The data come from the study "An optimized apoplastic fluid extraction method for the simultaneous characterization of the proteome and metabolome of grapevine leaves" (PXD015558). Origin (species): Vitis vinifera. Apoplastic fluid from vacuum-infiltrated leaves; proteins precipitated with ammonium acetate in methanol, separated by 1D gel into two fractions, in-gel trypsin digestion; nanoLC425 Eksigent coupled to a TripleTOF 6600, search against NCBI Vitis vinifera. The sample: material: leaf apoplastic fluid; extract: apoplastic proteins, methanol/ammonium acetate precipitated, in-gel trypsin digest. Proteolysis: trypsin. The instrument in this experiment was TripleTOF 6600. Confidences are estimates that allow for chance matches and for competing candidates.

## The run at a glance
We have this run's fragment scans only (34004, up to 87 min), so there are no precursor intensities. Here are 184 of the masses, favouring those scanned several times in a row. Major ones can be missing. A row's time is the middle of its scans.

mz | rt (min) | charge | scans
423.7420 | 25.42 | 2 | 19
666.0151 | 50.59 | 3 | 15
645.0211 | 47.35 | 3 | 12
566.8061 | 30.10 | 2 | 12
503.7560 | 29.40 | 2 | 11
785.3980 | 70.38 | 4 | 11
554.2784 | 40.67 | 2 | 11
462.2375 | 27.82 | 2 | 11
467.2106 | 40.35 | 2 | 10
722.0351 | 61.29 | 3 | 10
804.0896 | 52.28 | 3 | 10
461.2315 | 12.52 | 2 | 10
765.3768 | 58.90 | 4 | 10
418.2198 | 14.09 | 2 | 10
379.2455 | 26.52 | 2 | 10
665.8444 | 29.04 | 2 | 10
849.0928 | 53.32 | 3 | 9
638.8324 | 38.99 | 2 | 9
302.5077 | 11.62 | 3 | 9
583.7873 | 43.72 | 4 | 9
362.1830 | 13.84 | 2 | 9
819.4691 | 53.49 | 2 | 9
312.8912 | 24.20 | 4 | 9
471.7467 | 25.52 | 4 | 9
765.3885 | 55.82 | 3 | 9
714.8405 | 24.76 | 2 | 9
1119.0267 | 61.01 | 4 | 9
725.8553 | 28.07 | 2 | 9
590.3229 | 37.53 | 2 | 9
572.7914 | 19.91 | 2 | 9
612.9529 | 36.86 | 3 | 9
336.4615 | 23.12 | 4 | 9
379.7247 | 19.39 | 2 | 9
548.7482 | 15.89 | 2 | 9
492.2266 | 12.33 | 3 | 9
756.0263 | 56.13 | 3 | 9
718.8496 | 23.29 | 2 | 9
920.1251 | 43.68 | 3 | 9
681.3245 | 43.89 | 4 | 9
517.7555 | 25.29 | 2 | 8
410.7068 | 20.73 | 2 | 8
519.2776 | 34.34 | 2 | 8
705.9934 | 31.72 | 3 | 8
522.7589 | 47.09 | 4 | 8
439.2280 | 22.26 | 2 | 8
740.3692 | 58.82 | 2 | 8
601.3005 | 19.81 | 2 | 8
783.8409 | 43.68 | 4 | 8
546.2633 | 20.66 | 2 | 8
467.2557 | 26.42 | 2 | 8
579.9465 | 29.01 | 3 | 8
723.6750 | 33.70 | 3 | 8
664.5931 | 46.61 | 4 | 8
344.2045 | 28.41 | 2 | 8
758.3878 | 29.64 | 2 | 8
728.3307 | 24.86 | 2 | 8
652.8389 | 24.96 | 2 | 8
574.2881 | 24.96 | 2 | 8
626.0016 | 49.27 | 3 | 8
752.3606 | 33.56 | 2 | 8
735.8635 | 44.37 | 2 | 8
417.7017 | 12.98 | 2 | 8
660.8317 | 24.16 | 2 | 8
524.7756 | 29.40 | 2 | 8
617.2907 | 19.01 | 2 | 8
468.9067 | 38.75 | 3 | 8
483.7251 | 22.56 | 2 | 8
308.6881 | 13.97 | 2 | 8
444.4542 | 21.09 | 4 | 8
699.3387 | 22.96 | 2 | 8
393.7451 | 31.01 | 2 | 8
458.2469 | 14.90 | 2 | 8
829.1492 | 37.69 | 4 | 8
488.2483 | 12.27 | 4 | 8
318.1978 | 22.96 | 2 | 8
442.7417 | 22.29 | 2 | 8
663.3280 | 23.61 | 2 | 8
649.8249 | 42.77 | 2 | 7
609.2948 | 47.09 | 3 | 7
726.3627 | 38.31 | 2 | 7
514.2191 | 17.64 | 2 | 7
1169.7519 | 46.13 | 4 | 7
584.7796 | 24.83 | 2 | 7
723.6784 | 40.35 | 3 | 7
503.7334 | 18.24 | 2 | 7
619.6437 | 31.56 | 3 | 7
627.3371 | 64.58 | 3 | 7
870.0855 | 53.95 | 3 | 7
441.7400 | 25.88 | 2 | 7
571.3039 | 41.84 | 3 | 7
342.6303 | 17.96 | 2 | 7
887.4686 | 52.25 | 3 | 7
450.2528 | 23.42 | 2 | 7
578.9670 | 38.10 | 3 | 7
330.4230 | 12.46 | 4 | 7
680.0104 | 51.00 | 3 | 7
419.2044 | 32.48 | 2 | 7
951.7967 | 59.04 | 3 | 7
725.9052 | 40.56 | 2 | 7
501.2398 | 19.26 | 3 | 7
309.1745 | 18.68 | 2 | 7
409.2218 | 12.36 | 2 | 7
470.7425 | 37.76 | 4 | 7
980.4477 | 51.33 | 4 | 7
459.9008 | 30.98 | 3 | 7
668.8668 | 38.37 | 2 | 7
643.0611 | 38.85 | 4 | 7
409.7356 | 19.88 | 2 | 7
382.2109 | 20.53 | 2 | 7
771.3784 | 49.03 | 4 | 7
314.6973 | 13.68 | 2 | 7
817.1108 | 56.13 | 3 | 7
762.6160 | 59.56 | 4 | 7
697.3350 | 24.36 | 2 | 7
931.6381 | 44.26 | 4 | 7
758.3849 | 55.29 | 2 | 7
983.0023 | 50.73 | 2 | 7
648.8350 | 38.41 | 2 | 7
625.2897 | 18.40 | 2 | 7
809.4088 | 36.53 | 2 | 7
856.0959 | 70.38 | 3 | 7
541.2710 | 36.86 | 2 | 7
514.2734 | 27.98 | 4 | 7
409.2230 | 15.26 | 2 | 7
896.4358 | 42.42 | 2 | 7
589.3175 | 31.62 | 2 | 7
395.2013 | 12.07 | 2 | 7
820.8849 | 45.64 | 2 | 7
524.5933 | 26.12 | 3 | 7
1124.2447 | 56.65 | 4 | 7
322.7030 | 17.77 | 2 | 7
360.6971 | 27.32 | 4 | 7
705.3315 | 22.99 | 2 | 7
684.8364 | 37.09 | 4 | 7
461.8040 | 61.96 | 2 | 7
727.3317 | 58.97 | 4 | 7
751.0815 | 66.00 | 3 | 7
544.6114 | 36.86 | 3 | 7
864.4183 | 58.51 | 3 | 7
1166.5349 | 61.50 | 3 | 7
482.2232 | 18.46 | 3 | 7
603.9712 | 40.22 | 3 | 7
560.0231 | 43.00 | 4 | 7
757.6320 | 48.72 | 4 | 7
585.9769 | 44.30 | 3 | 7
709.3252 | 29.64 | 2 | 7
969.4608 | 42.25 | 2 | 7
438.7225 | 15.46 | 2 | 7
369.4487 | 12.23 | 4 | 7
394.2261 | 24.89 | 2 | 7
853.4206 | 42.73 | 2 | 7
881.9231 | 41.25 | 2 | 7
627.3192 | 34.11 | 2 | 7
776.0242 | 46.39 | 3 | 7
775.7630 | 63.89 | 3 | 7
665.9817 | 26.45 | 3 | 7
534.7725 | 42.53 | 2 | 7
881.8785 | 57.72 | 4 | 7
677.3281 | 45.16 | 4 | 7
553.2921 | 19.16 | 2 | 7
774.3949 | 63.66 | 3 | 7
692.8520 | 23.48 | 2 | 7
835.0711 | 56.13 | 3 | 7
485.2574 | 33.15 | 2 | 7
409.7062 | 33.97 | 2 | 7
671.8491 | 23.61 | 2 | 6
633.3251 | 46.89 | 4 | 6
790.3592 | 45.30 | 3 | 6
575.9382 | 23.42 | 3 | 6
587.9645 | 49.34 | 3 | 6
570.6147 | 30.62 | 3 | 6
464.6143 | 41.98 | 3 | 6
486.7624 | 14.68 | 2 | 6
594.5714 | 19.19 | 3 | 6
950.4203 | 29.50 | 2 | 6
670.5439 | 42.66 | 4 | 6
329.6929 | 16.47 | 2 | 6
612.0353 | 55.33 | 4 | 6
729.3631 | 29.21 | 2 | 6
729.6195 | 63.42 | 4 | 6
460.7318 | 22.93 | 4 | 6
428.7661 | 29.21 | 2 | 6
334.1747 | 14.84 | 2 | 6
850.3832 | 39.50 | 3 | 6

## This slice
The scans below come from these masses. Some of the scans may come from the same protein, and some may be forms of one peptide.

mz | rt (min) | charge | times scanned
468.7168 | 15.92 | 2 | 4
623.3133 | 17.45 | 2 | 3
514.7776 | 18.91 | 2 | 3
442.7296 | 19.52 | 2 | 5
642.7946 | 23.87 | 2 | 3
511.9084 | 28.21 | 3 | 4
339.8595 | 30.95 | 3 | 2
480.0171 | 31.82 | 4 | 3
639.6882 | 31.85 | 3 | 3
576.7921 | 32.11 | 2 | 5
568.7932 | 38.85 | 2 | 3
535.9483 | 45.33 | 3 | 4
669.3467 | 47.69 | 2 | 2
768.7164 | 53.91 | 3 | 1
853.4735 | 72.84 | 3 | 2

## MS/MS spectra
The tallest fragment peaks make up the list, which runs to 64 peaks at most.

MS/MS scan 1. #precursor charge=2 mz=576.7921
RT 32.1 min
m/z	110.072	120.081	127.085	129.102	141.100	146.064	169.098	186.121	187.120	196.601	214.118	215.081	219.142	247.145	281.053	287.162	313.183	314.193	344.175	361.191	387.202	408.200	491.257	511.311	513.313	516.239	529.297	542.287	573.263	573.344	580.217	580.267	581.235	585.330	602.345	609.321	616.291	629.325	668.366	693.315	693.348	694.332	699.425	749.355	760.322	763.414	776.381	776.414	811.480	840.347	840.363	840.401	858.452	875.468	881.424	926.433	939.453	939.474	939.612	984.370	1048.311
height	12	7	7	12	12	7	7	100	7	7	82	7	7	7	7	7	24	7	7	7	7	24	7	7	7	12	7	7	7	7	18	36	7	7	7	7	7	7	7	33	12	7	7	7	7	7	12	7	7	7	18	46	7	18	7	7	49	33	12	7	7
Sequence: NVVFLGDGM(+15.99)GK
Conf.: 0.99
From: Pectinesterase inhibitor domain-containing protein (VitviT2T_005909, A0ABY9BUJ5)
Fragment matches:
m/z 408.200: y4
m/z 580.217: y6
m/z 693.315: y7
m/z 840.401: y8
m/z 939.453: y9
m/z 214.118: b2
m/z 313.183: b3
m/z 573.344: b5
m/z 129.102: y1-18
m/z 516.239: y6-64
m/z 629.325: y7-64
m/z 776.381: y8-64
m/z 875.468: y9-64
m/z 186.121: a2
m/z 247.145: internal VF
m/z 120.081: F immonium
m/z 314.193: b3+i

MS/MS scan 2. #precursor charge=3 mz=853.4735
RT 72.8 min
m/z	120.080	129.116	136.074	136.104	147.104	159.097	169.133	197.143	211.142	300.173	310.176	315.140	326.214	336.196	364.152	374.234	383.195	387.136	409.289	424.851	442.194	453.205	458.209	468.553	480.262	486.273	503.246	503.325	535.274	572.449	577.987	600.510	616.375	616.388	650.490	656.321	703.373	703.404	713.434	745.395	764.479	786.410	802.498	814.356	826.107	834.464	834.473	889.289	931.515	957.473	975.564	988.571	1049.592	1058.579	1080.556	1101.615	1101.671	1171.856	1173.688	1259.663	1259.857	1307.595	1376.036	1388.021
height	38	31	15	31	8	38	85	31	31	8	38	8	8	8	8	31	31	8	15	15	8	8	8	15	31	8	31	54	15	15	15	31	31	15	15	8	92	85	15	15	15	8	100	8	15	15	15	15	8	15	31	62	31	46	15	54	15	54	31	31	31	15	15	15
Sequence: VPPDPKPIDVIQSALWVSLENLK
Conf.: 0.90
From: Pectinesterase inhibitor domain-containing protein (VitviT2T_005909, A0ABY9BUJ5)
Fragment matches:
m/z 374.234: y3
m/z 616.375: y5
m/z 703.404: y6
m/z 802.498: y7
m/z 988.571: y8
m/z 1101.615: y9
m/z 1259.663: y11
m/z 480.262: b9^2
m/z 1058.579: b10
m/z 486.273: y4-17
m/z 300.173: y5-17^2
m/z 169.133: a2

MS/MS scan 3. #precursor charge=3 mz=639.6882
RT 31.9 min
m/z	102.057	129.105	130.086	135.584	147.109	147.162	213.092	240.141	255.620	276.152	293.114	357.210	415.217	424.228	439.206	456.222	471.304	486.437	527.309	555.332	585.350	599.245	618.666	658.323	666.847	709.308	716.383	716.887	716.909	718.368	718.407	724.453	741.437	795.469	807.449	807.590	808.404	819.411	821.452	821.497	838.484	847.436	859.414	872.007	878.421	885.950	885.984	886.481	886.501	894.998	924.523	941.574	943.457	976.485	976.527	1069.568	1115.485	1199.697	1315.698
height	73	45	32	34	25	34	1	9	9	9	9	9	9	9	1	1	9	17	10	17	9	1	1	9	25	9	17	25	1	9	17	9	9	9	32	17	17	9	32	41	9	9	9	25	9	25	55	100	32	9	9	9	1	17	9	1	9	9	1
Sequence: IREGVYEETVRVPLEK
Conf.: 0.99
From: Pectinesterase inhibitor domain-containing protein (VitviT2T_005909, A0ABY9BUJ5)
Fragment matches:
m/z 147.109: y1
m/z 276.152: y2
m/z 585.350: y5
m/z 741.437: y6
m/z 941.574: y8
m/z 471.304: y8^2
m/z 1199.697: y10
m/z 555.332: b5
m/z 718.407: b6
m/z 847.436: b7
m/z 424.228: b7^2
m/z 976.485: b8
m/z 666.847: b11^2
m/z 716.383: b12^2
m/z 821.452: b14^2
m/z 885.984: b15^2
m/z 129.105: y1-18
m/z 130.086: y1-17
m/z 724.453: y6-17
m/z 924.523: y8-17
m/z 527.309: y9-17^2
m/z 415.217: b7-18^2
m/z 1315.698: b11-17
m/z 658.323: b11-17^2
m/z 102.057: E immonium
m/z 716.887: b12^2+i
m/z 886.481: b15^2+i

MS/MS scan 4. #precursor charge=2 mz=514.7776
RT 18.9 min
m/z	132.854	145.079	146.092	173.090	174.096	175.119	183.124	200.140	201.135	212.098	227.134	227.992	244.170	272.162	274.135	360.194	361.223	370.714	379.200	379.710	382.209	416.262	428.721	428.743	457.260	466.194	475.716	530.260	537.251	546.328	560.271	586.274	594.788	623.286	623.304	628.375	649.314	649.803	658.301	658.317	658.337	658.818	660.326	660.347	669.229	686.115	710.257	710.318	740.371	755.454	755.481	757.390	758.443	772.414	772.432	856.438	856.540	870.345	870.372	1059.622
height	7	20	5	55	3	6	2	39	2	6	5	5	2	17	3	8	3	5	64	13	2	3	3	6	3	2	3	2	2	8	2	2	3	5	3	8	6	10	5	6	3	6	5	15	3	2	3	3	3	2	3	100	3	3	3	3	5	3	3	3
Sequence: TAVPNANSVR
Conf.: 0.98
From: Peroxidase (VitviT2T_011890, A0ABY9CDK2)
Fragment matches:
m/z 175.119: y1
m/z 361.223: y3
m/z 660.347: y6
m/z 757.390: y7
m/z 379.200: y7^2
m/z 856.438: y8
m/z 428.743: y8^2
m/z 173.090: b2
m/z 272.162: b3
m/z 457.260: y4-18
m/z 740.371: y7-17
m/z 537.251: b6-17
m/z 244.170: a3
m/z 382.209: internal AVPN
m/z 174.096: b2+i

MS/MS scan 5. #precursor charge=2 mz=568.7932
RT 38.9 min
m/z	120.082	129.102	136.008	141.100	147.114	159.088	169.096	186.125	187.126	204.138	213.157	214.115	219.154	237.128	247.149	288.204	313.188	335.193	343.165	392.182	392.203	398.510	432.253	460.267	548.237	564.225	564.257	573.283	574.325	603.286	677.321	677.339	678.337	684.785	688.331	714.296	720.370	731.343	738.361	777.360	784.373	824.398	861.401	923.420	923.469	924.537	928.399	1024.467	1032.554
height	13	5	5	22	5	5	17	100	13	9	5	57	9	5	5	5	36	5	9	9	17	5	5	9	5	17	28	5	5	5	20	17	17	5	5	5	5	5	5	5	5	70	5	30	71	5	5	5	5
Relative to scan 1, this peptide measures about 16.00 Da lighter. Recurring here: scan 1's b2 and b3. Moved by the same mass: that scan's y4 to 392.203, y7 to 677.321, y8 to 824.398, y9 to 923.469.
Sequence: NVVFLGDGMGK
Conf.: 0.99
From: Pectinesterase inhibitor domain-containing protein (VitviT2T_005909, A0ABY9BUJ5)
Fragment matches:
m/z 147.114: y1
m/z 204.138: y2
m/z 392.203: y4
m/z 564.257: y6
m/z 677.321: y7
m/z 824.398: y8
m/z 923.469: y9
m/z 214.115: b2
m/z 313.188: b3
m/z 460.267: b4
m/z 129.102: y1-18
m/z 784.373: b8-18
m/z 186.125: a2
m/z 219.154: internal VF-28
m/z 247.149: internal VF
m/z 343.165: internal LGDG
m/z 120.082: F immonium
m/z 187.126: a2+i

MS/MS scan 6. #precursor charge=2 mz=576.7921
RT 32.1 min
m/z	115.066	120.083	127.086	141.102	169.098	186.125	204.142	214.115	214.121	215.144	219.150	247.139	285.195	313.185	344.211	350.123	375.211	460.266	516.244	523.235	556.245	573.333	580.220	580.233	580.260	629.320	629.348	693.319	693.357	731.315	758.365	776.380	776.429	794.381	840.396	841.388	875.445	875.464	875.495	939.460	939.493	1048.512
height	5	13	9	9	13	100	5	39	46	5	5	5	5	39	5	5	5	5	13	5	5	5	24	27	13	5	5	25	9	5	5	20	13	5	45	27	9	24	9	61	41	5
Same precursor as scan 1 and at about the same time. Recurring here: that scan's b2, b3, b5, y7, y8 and y9.
Sequence: NVVFLGDGM(+15.99)GK
Conf.: 0.99
From: Pectinesterase inhibitor domain-containing protein (VitviT2T_005909, A0ABY9BUJ5)
Fragment matches:
m/z 204.142: y2
m/z 523.235: y5
m/z 580.233: y6
m/z 693.319: y7
m/z 840.396: y8
m/z 939.460: y9
m/z 214.121: b2
m/z 313.185: b3
m/z 460.266: b4
m/z 573.333: b5
m/z 516.244: y6-64
m/z 629.320: y7-64
m/z 875.464: y9-64
m/z 186.125: a2
m/z 285.195: a3
m/z 120.083: F immonium
m/z 841.388: y8+i

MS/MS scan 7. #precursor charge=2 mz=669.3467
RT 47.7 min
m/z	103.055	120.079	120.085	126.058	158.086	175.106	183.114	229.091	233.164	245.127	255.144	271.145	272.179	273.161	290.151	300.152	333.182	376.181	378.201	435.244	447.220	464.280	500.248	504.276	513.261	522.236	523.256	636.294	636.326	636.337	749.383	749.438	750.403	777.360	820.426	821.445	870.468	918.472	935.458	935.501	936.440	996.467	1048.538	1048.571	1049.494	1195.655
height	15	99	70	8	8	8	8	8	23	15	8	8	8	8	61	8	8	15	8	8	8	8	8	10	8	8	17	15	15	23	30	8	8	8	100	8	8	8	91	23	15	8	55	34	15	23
Sequence: AAFLDALNSYPR
Conf.: 0.99
From: Chitin-binding type-1 domain-containing protein (VitviT2T_007570, A0ABY9BZN9)
Fragment matches:
m/z 272.179: y2
m/z 435.244: y3
m/z 636.326: y5
m/z 749.383: y6
m/z 820.426: y7
m/z 935.458: y8
m/z 1048.538: y9
m/z 1195.655: y10
m/z 290.151: b3
m/z 158.086: y1-17
m/z 255.144: y2-17
m/z 504.276: y4-18
m/z 918.472: y8-17
m/z 500.248: b5-18
m/z 1049.494: b10-17
m/z 300.152: internal LDA
m/z 447.220: internal AFLD
m/z 120.079: F immonium

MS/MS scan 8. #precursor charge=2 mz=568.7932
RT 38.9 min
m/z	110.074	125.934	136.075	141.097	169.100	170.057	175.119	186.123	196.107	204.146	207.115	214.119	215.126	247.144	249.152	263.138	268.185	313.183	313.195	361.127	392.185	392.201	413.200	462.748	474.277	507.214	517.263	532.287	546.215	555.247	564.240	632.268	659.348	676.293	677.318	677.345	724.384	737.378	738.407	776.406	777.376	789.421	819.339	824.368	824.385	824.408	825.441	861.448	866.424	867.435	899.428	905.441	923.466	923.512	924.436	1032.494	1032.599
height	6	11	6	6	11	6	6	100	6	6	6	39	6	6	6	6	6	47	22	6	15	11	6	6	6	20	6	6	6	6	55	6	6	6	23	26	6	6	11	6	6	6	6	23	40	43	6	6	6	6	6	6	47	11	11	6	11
The same precursor as scan 5 and at about the same time. The peaks in common include scan 5's b2, b3, y4, y7, y8 and y9.
Sequence: NVVFLGDGMGK
Conf.: 0.99
From: Pectinesterase inhibitor domain-containing protein (VitviT2T_005909, A0ABY9BUJ5)
Fragment matches:
m/z 392.201: y4
m/z 507.214: y5
m/z 564.240: y6
m/z 677.318: y7
m/z 824.408: y8
m/z 923.466: y9
m/z 214.119: b2
m/z 313.183: b3
m/z 546.215: y6-18
m/z 905.441: y9-18
m/z 196.107: b2-18
m/z 186.123: a2
m/z 247.144: internal VF
m/z 215.126: b2+i

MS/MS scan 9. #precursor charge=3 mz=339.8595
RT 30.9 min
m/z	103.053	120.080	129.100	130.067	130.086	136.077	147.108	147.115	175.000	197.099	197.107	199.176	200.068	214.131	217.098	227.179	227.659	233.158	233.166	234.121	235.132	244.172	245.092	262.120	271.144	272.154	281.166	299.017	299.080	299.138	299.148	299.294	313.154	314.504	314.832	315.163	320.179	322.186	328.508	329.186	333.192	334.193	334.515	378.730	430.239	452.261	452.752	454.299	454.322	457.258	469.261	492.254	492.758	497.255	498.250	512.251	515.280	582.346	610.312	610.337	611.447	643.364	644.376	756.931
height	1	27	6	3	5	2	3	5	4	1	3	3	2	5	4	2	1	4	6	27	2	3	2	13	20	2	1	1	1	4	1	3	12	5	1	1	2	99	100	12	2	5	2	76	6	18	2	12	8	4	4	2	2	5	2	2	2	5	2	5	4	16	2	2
Sequence: NFLGRPWK
Conf.: 0.95
From: Pectinesterase inhibitor domain-containing protein (VitviT2T_005909, A0ABY9BUJ5)
Fragment matches:
m/z 147.115: y1
m/z 333.192: y2
m/z 430.239: y3
m/z 643.364: y5
m/z 322.186: y5^2
m/z 378.730: y6^2
m/z 452.261: y7^2
m/z 262.120: b2
m/z 129.100: y1-18
m/z 130.086: y1-17
m/z 245.092: b2-17
m/z 234.121: a2
m/z 214.131: internal GR
m/z 497.255: internal GRPW
m/z 120.080: F immonium
m/z 498.250: internal GRPW+i
m/z 644.376: y5+i

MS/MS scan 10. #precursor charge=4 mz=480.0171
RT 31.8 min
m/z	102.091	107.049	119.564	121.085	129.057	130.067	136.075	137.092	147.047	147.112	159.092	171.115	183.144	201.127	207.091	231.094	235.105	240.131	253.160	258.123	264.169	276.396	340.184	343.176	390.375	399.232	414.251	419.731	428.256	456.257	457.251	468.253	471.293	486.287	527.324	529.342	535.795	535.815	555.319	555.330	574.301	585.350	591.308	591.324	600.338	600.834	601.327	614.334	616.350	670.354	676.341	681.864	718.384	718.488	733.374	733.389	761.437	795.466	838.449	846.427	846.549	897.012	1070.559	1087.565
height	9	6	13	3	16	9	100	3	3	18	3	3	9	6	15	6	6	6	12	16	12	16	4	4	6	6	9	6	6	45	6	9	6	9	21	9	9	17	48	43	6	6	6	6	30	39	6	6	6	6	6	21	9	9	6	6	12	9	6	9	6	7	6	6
The same neutral mass as scan 3, at another charge and at about the same time. Recurring here: that scan's b5, y1, y5 and y8^2.
Sequence: IREGVYEETVRVPLEK
Conf.: 0.99
From: Pectinesterase inhibitor domain-containing protein (VitviT2T_005909, A0ABY9BUJ5)
Fragment matches:
m/z 147.112: y1
m/z 486.287: y4
m/z 585.350: y5
m/z 471.293: y8^2
m/z 535.815: y9^2
m/z 600.338: y10^2
m/z 681.864: y11^2
m/z 399.232: b3
m/z 456.257: b4
m/z 555.330: b5
m/z 718.384: b6
m/z 130.067: y2-17^2
m/z 591.324: y10-18^2
m/z 253.160: b2-17
m/z 428.256: a4
m/z 527.324: a5
m/z 231.094: internal ET
m/z 340.184: internal PLE
m/z 343.176: internal REG
m/z 136.075: Y immonium
m/z 600.834: y10^2+i
m/z 601.327: y10^2+2i

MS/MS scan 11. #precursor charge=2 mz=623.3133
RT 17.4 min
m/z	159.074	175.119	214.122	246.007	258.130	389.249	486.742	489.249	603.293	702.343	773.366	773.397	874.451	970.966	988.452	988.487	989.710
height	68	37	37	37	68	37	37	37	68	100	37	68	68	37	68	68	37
Sequence: SAVNTAVNNEAR
Conf.: 0.99
From: Peroxidase (VitviT2T_011890, A0ABY9CDK2)
Fragment matches:
m/z 175.119: y1
m/z 489.249: y4
m/z 603.293: y5
m/z 702.343: y6
m/z 773.397: y7
m/z 874.451: y8
m/z 988.487: y9
m/z 159.074: b2
m/z 214.122: internal VN

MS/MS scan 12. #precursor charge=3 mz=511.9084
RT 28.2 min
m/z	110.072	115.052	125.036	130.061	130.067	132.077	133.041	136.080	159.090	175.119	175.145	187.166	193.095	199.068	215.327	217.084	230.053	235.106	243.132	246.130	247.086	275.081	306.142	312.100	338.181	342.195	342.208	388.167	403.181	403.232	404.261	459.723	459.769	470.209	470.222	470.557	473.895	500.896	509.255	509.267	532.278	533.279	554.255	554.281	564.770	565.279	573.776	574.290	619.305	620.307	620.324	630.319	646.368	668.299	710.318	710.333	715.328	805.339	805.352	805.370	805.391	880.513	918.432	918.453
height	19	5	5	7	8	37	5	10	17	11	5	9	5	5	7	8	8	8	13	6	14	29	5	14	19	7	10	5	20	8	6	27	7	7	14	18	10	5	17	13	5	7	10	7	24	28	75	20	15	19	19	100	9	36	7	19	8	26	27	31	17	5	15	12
Sequence: NC(+57.02)LEVLHNSEYR
Conf.: 0.99
From: Pectinesterase inhibitor domain-containing protein (VitviT2T_005909, A0ABY9BUJ5)
Fragment matches:
m/z 175.119: y1
m/z 338.181: y2
m/z 554.255: y4
m/z 668.299: y5
m/z 805.352: y6
m/z 403.181: y6^2
m/z 918.453: y7
m/z 459.723: y7^2
m/z 509.255: y8^2
m/z 573.776: y9^2
m/z 630.319: y10^2
m/z 710.333: y11^2
m/z 473.895: y11^3
m/z 275.081: b2
m/z 388.167: b3
m/z 564.770: y9-18^2
m/z 247.086: a2
m/z 199.068: internal SE-18
m/z 217.084: internal SE
m/z 243.132: internal LE
m/z 342.195: internal LEV
m/z 110.072: H immonium
m/z 133.041: C(cam) immonium
m/z 565.279: y9-18^2+i

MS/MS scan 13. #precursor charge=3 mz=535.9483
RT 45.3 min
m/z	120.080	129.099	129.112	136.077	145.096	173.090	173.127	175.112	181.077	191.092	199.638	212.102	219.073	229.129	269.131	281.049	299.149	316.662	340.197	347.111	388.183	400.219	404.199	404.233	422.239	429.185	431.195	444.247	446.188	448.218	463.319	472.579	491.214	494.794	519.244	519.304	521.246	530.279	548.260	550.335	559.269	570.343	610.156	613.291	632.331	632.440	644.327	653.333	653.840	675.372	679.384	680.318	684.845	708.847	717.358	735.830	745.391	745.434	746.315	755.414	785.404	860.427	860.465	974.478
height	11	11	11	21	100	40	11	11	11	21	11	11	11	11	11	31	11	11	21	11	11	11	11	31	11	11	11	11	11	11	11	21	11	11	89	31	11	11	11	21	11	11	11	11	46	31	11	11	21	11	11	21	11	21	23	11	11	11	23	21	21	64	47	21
Sequence: TAQSMVKDILDASAR
Conf.: 0.99
From: Pectinesterase inhibitor domain-containing protein (VitviT2T_005909, A0ABY9BUJ5)
Fragment matches:
m/z 175.112: y1
m/z 404.233: y4
m/z 519.244: y5
m/z 632.331: y6
m/z 316.662: y6^2
m/z 745.434: y7
m/z 860.465: y8
m/z 494.794: y9^2
m/z 653.333: y12^2
m/z 717.358: y13^2
m/z 173.090: b2
m/z 388.183: b4
m/z 431.195: b8^2
m/z 974.478: b9
m/z 229.129: y2-17
m/z 644.327: y12-18^2
m/z 708.847: y13-17^2
m/z 145.096: a2
m/z 530.279: precursor-17^3
m/z 219.073: internal SM
m/z 129.112: R immonium

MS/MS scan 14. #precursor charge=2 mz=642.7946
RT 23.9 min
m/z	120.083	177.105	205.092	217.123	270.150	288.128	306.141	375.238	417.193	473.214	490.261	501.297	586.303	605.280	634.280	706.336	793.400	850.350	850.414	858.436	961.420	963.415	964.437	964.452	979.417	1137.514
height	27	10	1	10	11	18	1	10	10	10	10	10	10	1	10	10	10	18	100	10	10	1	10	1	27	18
Sequence: FGTEGSTDDSLR
Conf.: 0.90
From: Chitin-binding type-1 domain-containing protein (VitviT2T_007570, A0ABY9BZN9)
Fragment matches:
m/z 375.238: y3
m/z 490.261: y4
m/z 605.280: y5
m/z 706.336: y6
m/z 793.400: y7
m/z 850.414: y8
m/z 979.417: y9
m/z 1137.514: y11
m/z 205.092: b2
m/z 306.141: b3
m/z 961.420: y9-18
m/z 288.128: b3-18
m/z 417.193: b4-18
m/z 177.105: a2
m/z 634.280: precursor-17^2
m/z 120.083: F immonium

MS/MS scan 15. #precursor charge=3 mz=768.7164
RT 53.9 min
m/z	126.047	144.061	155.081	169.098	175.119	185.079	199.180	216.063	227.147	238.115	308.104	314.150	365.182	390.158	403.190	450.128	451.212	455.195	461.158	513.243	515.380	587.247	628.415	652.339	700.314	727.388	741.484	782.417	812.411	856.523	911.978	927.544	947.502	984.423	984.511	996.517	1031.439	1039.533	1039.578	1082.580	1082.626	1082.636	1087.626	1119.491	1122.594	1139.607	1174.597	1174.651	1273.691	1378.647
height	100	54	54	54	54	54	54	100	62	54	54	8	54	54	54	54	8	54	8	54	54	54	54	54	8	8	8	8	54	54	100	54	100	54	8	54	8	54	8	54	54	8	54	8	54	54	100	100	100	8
Sequence: SQVESSC(+57.02)PGVVSC(+57.02)ADILAVVAR
Conf.: 0.90
From: Peroxidase (VitviT2T_011890, A0ABY9CDK2)
Fragment matches:
m/z 175.119: y1
m/z 628.415: y6
m/z 741.484: y7
m/z 856.523: y8
m/z 927.544: y9
m/z 1087.626: y10
m/z 1174.651: y11
m/z 1273.691: y12
m/z 1031.439: b10
m/z 513.243: b5-18

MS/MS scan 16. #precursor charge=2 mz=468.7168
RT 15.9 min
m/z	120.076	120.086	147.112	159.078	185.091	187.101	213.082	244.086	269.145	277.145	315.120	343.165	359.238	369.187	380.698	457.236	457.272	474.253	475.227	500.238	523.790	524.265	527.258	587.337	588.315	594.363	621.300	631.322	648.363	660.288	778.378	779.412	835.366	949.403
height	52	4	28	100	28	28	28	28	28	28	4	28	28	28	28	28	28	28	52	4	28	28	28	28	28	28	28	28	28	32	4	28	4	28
Sequence: TGFMEHSK
Conf.: 0.90
From: Dehydrogenase/reductase SDR family member 12 (VIT_18s0157g00200, D7SXZ2)
Fragment matches:
m/z 147.112: y1
m/z 500.238: y4
m/z 778.378: y6
m/z 835.366: y7
m/z 159.078: b2

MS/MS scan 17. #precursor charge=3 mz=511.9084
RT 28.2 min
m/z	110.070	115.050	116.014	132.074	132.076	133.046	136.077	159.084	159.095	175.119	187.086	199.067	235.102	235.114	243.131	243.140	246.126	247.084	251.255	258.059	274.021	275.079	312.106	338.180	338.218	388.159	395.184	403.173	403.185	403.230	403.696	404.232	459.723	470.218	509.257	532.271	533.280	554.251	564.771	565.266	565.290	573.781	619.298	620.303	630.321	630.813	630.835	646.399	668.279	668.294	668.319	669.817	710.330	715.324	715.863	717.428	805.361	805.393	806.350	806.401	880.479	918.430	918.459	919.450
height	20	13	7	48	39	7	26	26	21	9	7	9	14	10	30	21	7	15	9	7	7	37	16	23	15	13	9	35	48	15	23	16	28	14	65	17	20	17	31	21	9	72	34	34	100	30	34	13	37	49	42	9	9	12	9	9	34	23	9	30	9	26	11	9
Same precursor as scan 12 and at about the same time. The peaks in common include that scan's y5, y6, y6^2, y7^2, y8^2, y9^2, y10^2 and y11^2.
Sequence: NC(+57.02)LEVLHNSEYR
Conf.: 0.99
From: Pectinesterase inhibitor domain-containing protein (VitviT2T_005909, A0ABY9BUJ5)
Fragment matches:
m/z 175.119: y1
m/z 338.180: y2
m/z 554.251: y4
m/z 668.294: y5
m/z 805.361: y6
m/z 403.185: y6^2
m/z 918.430: y7
m/z 459.723: y7^2
m/z 509.257: y8^2
m/z 573.781: y9^2
m/z 630.321: y10^2
m/z 710.330: y11^2
m/z 275.079: b2
m/z 388.159: b3
m/z 564.771: y9-18^2
m/z 565.266: y9-17^2
m/z 258.059: b2-17
m/z 247.084: a2
m/z 243.131: internal LE
m/z 110.070: H immonium
m/z 133.046: C(cam) immonium
m/z 136.077: Y immonium
m/z 630.813: y10^2+i

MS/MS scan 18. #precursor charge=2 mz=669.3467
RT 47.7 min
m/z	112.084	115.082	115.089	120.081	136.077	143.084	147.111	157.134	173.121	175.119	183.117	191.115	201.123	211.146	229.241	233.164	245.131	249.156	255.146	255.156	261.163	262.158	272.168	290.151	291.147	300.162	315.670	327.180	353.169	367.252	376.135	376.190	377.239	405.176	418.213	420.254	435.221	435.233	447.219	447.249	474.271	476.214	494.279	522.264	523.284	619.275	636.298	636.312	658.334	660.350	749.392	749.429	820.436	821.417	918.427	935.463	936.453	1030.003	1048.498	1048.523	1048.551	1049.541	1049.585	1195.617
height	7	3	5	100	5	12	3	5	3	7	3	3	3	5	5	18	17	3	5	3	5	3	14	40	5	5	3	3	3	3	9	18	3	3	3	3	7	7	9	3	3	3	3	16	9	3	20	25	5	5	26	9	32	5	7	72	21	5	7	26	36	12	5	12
The same precursor as scan 7 and at about the same time. The peaks in common include that scan's b3, y3, y5, y6, y7, y8 and y9.
Sequence: AAFLDALNSYPR
Conf.: 0.99
From: Chitin-binding type-1 domain-containing protein (VitviT2T_007570, A0ABY9BZN9)
Fragment matches:
m/z 175.119: y1
m/z 272.168: y2
m/z 435.233: y3
m/z 522.264: y4
m/z 636.312: y5
m/z 749.392: y6
m/z 820.436: y7
m/z 935.463: y8
m/z 1048.551: y9
m/z 1195.617: y10
m/z 143.084: b2
m/z 290.151: b3
m/z 255.146: y2-17
m/z 418.213: y3-17
m/z 619.275: y5-17
m/z 918.427: y8-17
m/z 1048.498: b10-18
m/z 115.089: a2
m/z 262.158: a3
m/z 660.350: precursor-18^2
m/z 233.164: internal FL-28
m/z 261.163: internal FL
m/z 300.162: internal LDA
m/z 376.190: internal FLD
m/z 447.219: internal AFLD
m/z 112.084: R-17 immonium
m/z 120.081: F immonium
m/z 136.077: Y immonium
m/z 936.453: y8+i
m/z 1049.541: y9+i

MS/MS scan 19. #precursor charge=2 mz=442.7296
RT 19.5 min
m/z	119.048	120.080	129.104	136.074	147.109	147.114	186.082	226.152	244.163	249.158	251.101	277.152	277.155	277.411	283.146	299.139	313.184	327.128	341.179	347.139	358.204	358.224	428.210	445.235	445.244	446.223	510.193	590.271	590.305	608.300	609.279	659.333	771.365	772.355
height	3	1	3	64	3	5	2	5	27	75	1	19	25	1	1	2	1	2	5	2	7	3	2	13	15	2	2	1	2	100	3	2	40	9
Sequence: LYYSNPK
Conf.: 0.99
From: Pectinesterase inhibitor domain-containing protein (VitviT2T_005909, A0ABY9BUJ5)
Fragment matches:
m/z 147.114: y1
m/z 244.163: y2
m/z 358.204: y3
m/z 445.244: y4
m/z 608.300: y5
m/z 771.365: y6
m/z 277.155: b2
m/z 129.104: y1-18
m/z 226.152: y2-18
m/z 341.179: y3-17
m/z 428.210: y4-17
m/z 590.305: y5-18
m/z 249.158: a2
m/z 251.101: internal YS
m/z 299.139: internal SNP
m/z 327.128: internal YY
m/z 136.074: Y immonium
m/z 772.355: y6+i

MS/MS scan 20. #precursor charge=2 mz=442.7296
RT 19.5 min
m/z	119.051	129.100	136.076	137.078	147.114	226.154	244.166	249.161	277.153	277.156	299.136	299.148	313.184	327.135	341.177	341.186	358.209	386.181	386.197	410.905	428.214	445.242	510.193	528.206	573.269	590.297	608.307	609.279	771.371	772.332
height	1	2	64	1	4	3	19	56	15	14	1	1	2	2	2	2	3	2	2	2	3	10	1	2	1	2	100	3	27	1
The same precursor as scan 19 and at about the same time. Shared peaks include scan 19's b2, y1, y2, y3, y4, y5 and y6.
Sequence: LYYSNPK
Conf.: 0.99
From: Pectinesterase inhibitor domain-containing protein (VitviT2T_005909, A0ABY9BUJ5)
Fragment matches:
m/z 147.114: y1
m/z 244.166: y2
m/z 358.209: y3
m/z 445.242: y4
m/z 608.307: y5
m/z 771.371: y6
m/z 277.156: b2
m/z 129.100: y1-18
m/z 226.154: y2-18
m/z 341.186: y3-17
m/z 428.214: y4-17
m/z 590.297: y5-18
m/z 249.161: a2
m/z 299.136: internal SNP
m/z 327.135: internal YY
m/z 528.206: internal YYSN
m/z 136.076: Y immonium
m/z 137.078: Y immonium+i

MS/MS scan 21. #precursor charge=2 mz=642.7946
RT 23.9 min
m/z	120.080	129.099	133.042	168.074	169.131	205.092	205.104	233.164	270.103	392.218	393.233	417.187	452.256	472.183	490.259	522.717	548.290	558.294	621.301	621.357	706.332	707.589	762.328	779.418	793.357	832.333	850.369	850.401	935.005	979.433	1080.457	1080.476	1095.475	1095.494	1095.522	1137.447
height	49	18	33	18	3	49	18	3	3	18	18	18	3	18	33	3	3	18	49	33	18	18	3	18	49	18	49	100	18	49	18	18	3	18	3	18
Same precursor as scan 14 and at about the same time. Recurring here: that scan's b2, y4, y6, y8 and y9.
Sequence: FGTEGSTDDSLR
Conf.: 0.90
From: Chitin-binding type-1 domain-containing protein (VitviT2T_007570, A0ABY9BZN9)
Fragment matches:
m/z 490.259: y4
m/z 706.332: y6
m/z 793.357: y7
m/z 850.401: y8
m/z 979.433: y9
m/z 1080.476: y10
m/z 205.092: b2
m/z 417.187: b4-18
m/z 120.080: F immonium

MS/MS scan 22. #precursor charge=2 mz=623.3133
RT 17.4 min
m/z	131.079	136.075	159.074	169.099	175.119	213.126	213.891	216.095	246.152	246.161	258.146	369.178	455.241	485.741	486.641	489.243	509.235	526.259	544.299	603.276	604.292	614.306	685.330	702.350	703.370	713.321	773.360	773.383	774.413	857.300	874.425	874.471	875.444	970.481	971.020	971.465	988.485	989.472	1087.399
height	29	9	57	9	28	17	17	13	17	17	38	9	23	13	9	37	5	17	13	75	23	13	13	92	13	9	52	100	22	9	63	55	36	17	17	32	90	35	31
Same precursor as scan 11 and at about the same time. Recurring here: scan 11's b2, y1, y4, y6, y7 and y9.
Sequence: SAVNTAVNNEAR
Conf.: 0.99
From: Peroxidase (VitviT2T_011890, A0ABY9CDK2)
Fragment matches:
m/z 175.119: y1
m/z 246.152: y2
m/z 489.243: y4
m/z 603.276: y5
m/z 702.350: y6
m/z 773.383: y7
m/z 874.425: y8
m/z 988.485: y9
m/z 544.299: y10^2
m/z 159.074: b2
m/z 258.146: b3
m/z 685.330: y6-17
m/z 970.481: y9-18
m/z 971.465: y9-17
m/z 485.741: y9-18^2
m/z 455.241: b5-18
m/z 526.259: b6-18
m/z 131.079: a2
m/z 614.306: precursor-18^2
m/z 216.095: internal NT
m/z 989.472: y9+i

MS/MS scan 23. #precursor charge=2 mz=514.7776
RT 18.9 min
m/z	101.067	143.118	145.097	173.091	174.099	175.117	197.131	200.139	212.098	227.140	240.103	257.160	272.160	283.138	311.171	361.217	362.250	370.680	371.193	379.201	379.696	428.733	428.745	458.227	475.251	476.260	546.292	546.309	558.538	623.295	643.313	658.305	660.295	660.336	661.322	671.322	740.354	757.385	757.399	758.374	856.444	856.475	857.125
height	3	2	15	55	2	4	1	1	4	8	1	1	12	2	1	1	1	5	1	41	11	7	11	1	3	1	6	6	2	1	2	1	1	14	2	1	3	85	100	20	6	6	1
The same precursor as scan 4 and at about the same time. Shared peaks include scan 4's b2, b3, y1, y3, y6, y7, y7^2 and y8^2.
Sequence: TAVPNANSVR
Conf.: 0.99
From: Peroxidase (VitviT2T_011890, A0ABY9CDK2)
Fragment matches:
m/z 175.117: y1
m/z 361.217: y3
m/z 475.251: y4
m/z 546.292: y5
m/z 660.336: y6
m/z 757.399: y7
m/z 379.201: y7^2
m/z 856.475: y8
m/z 428.733: y8^2
m/z 173.091: b2
m/z 272.160: b3
m/z 257.160: y2-17
m/z 458.227: y4-17
m/z 643.313: y6-17
m/z 740.354: y7-17
m/z 370.680: y7-17^2
m/z 145.097: a2
m/z 197.131: internal VP
m/z 212.098: internal PN
m/z 283.138: internal PNA
m/z 311.171: internal VPN
m/z 379.696: y7^2+i
m/z 476.260: y4+i

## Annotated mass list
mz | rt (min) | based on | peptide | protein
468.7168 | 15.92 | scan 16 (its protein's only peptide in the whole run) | TGFMEHSK | Dehydrogenase/reductase SDR family member 12 (D7SXZ2) (rests on one peptide)
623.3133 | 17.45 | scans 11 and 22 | SAVNTAVNNEAR | Peroxidase (A0ABY9CDK2)
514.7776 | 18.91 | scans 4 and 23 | TAVPNANSVR | Peroxidase (A0ABY9CDK2)
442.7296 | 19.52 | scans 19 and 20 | LYYSNPK | Pectinesterase inhibitor domain-containing protein (A0ABY9BUJ5)
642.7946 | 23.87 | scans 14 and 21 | FGTEGSTDDSLR | Chitin-binding type-1 domain-containing protein (A0ABY9BZN9)
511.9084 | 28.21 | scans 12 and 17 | NC(+57.02)LEVLHNSEYR | Pectinesterase inhibitor domain-containing protein (A0ABY9BUJ5)
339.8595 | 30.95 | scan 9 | NFLGRPWK | Pectinesterase inhibitor domain-containing protein (A0ABY9BUJ5)
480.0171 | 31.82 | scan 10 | IREGVYEETVRVPLEK | Pectinesterase inhibitor domain-containing protein (A0ABY9BUJ5)
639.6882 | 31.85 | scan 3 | IREGVYEETVRVPLEK | Pectinesterase inhibitor domain-containing protein (A0ABY9BUJ5)
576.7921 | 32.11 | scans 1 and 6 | NVVFLGDGM(+15.99)GK | Pectinesterase inhibitor domain-containing protein (A0ABY9BUJ5)
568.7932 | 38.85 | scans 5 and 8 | NVVFLGDGMGK | Pectinesterase inhibitor domain-containing protein (A0ABY9BUJ5)
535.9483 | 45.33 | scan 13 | TAQSMVKDILDASAR | Pectinesterase inhibitor domain-containing protein (A0ABY9BUJ5)
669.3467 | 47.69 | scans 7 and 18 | AAFLDALNSYPR | Chitin-binding type-1 domain-containing protein (A0ABY9BZN9)
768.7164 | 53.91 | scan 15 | SQVESSC(+57.02)PGVVSC(+57.02)ADILAVVAR | Peroxidase (A0ABY9CDK2)
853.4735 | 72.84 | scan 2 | VPPDPKPIDVIQSALWVSLENLK | Pectinesterase inhibitor domain-containing protein (A0ABY9BUJ5)

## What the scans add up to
- Scans 1, 2, 3, 5, 6, 8, 9, 10, 12, 13, 17, 19 and 20: 7 peptides of Pectinesterase inhibitor domain-containing protein (VitviT2T_005909, A0ABY9BUJ5). These scans cover residues 139-150, 296-311, 313-323, 475-481, 485-492 and 718-755 of its 1199 residues.
- Scans 4, 11, 15, 22 and 23: 3 peptides of Peroxidase (VitviT2T_011890, A0ABY9CDK2). These scans cover residues 24-35, 70-79 and 89-110 of its 298 residues.
- Scans 7, 14, 18 and 21: 2 peptides of Chitin-binding type-1 domain-containing protein (VitviT2T_007570, A0ABY9BZN9). These scans cover residues 96-119 of its 267 residues.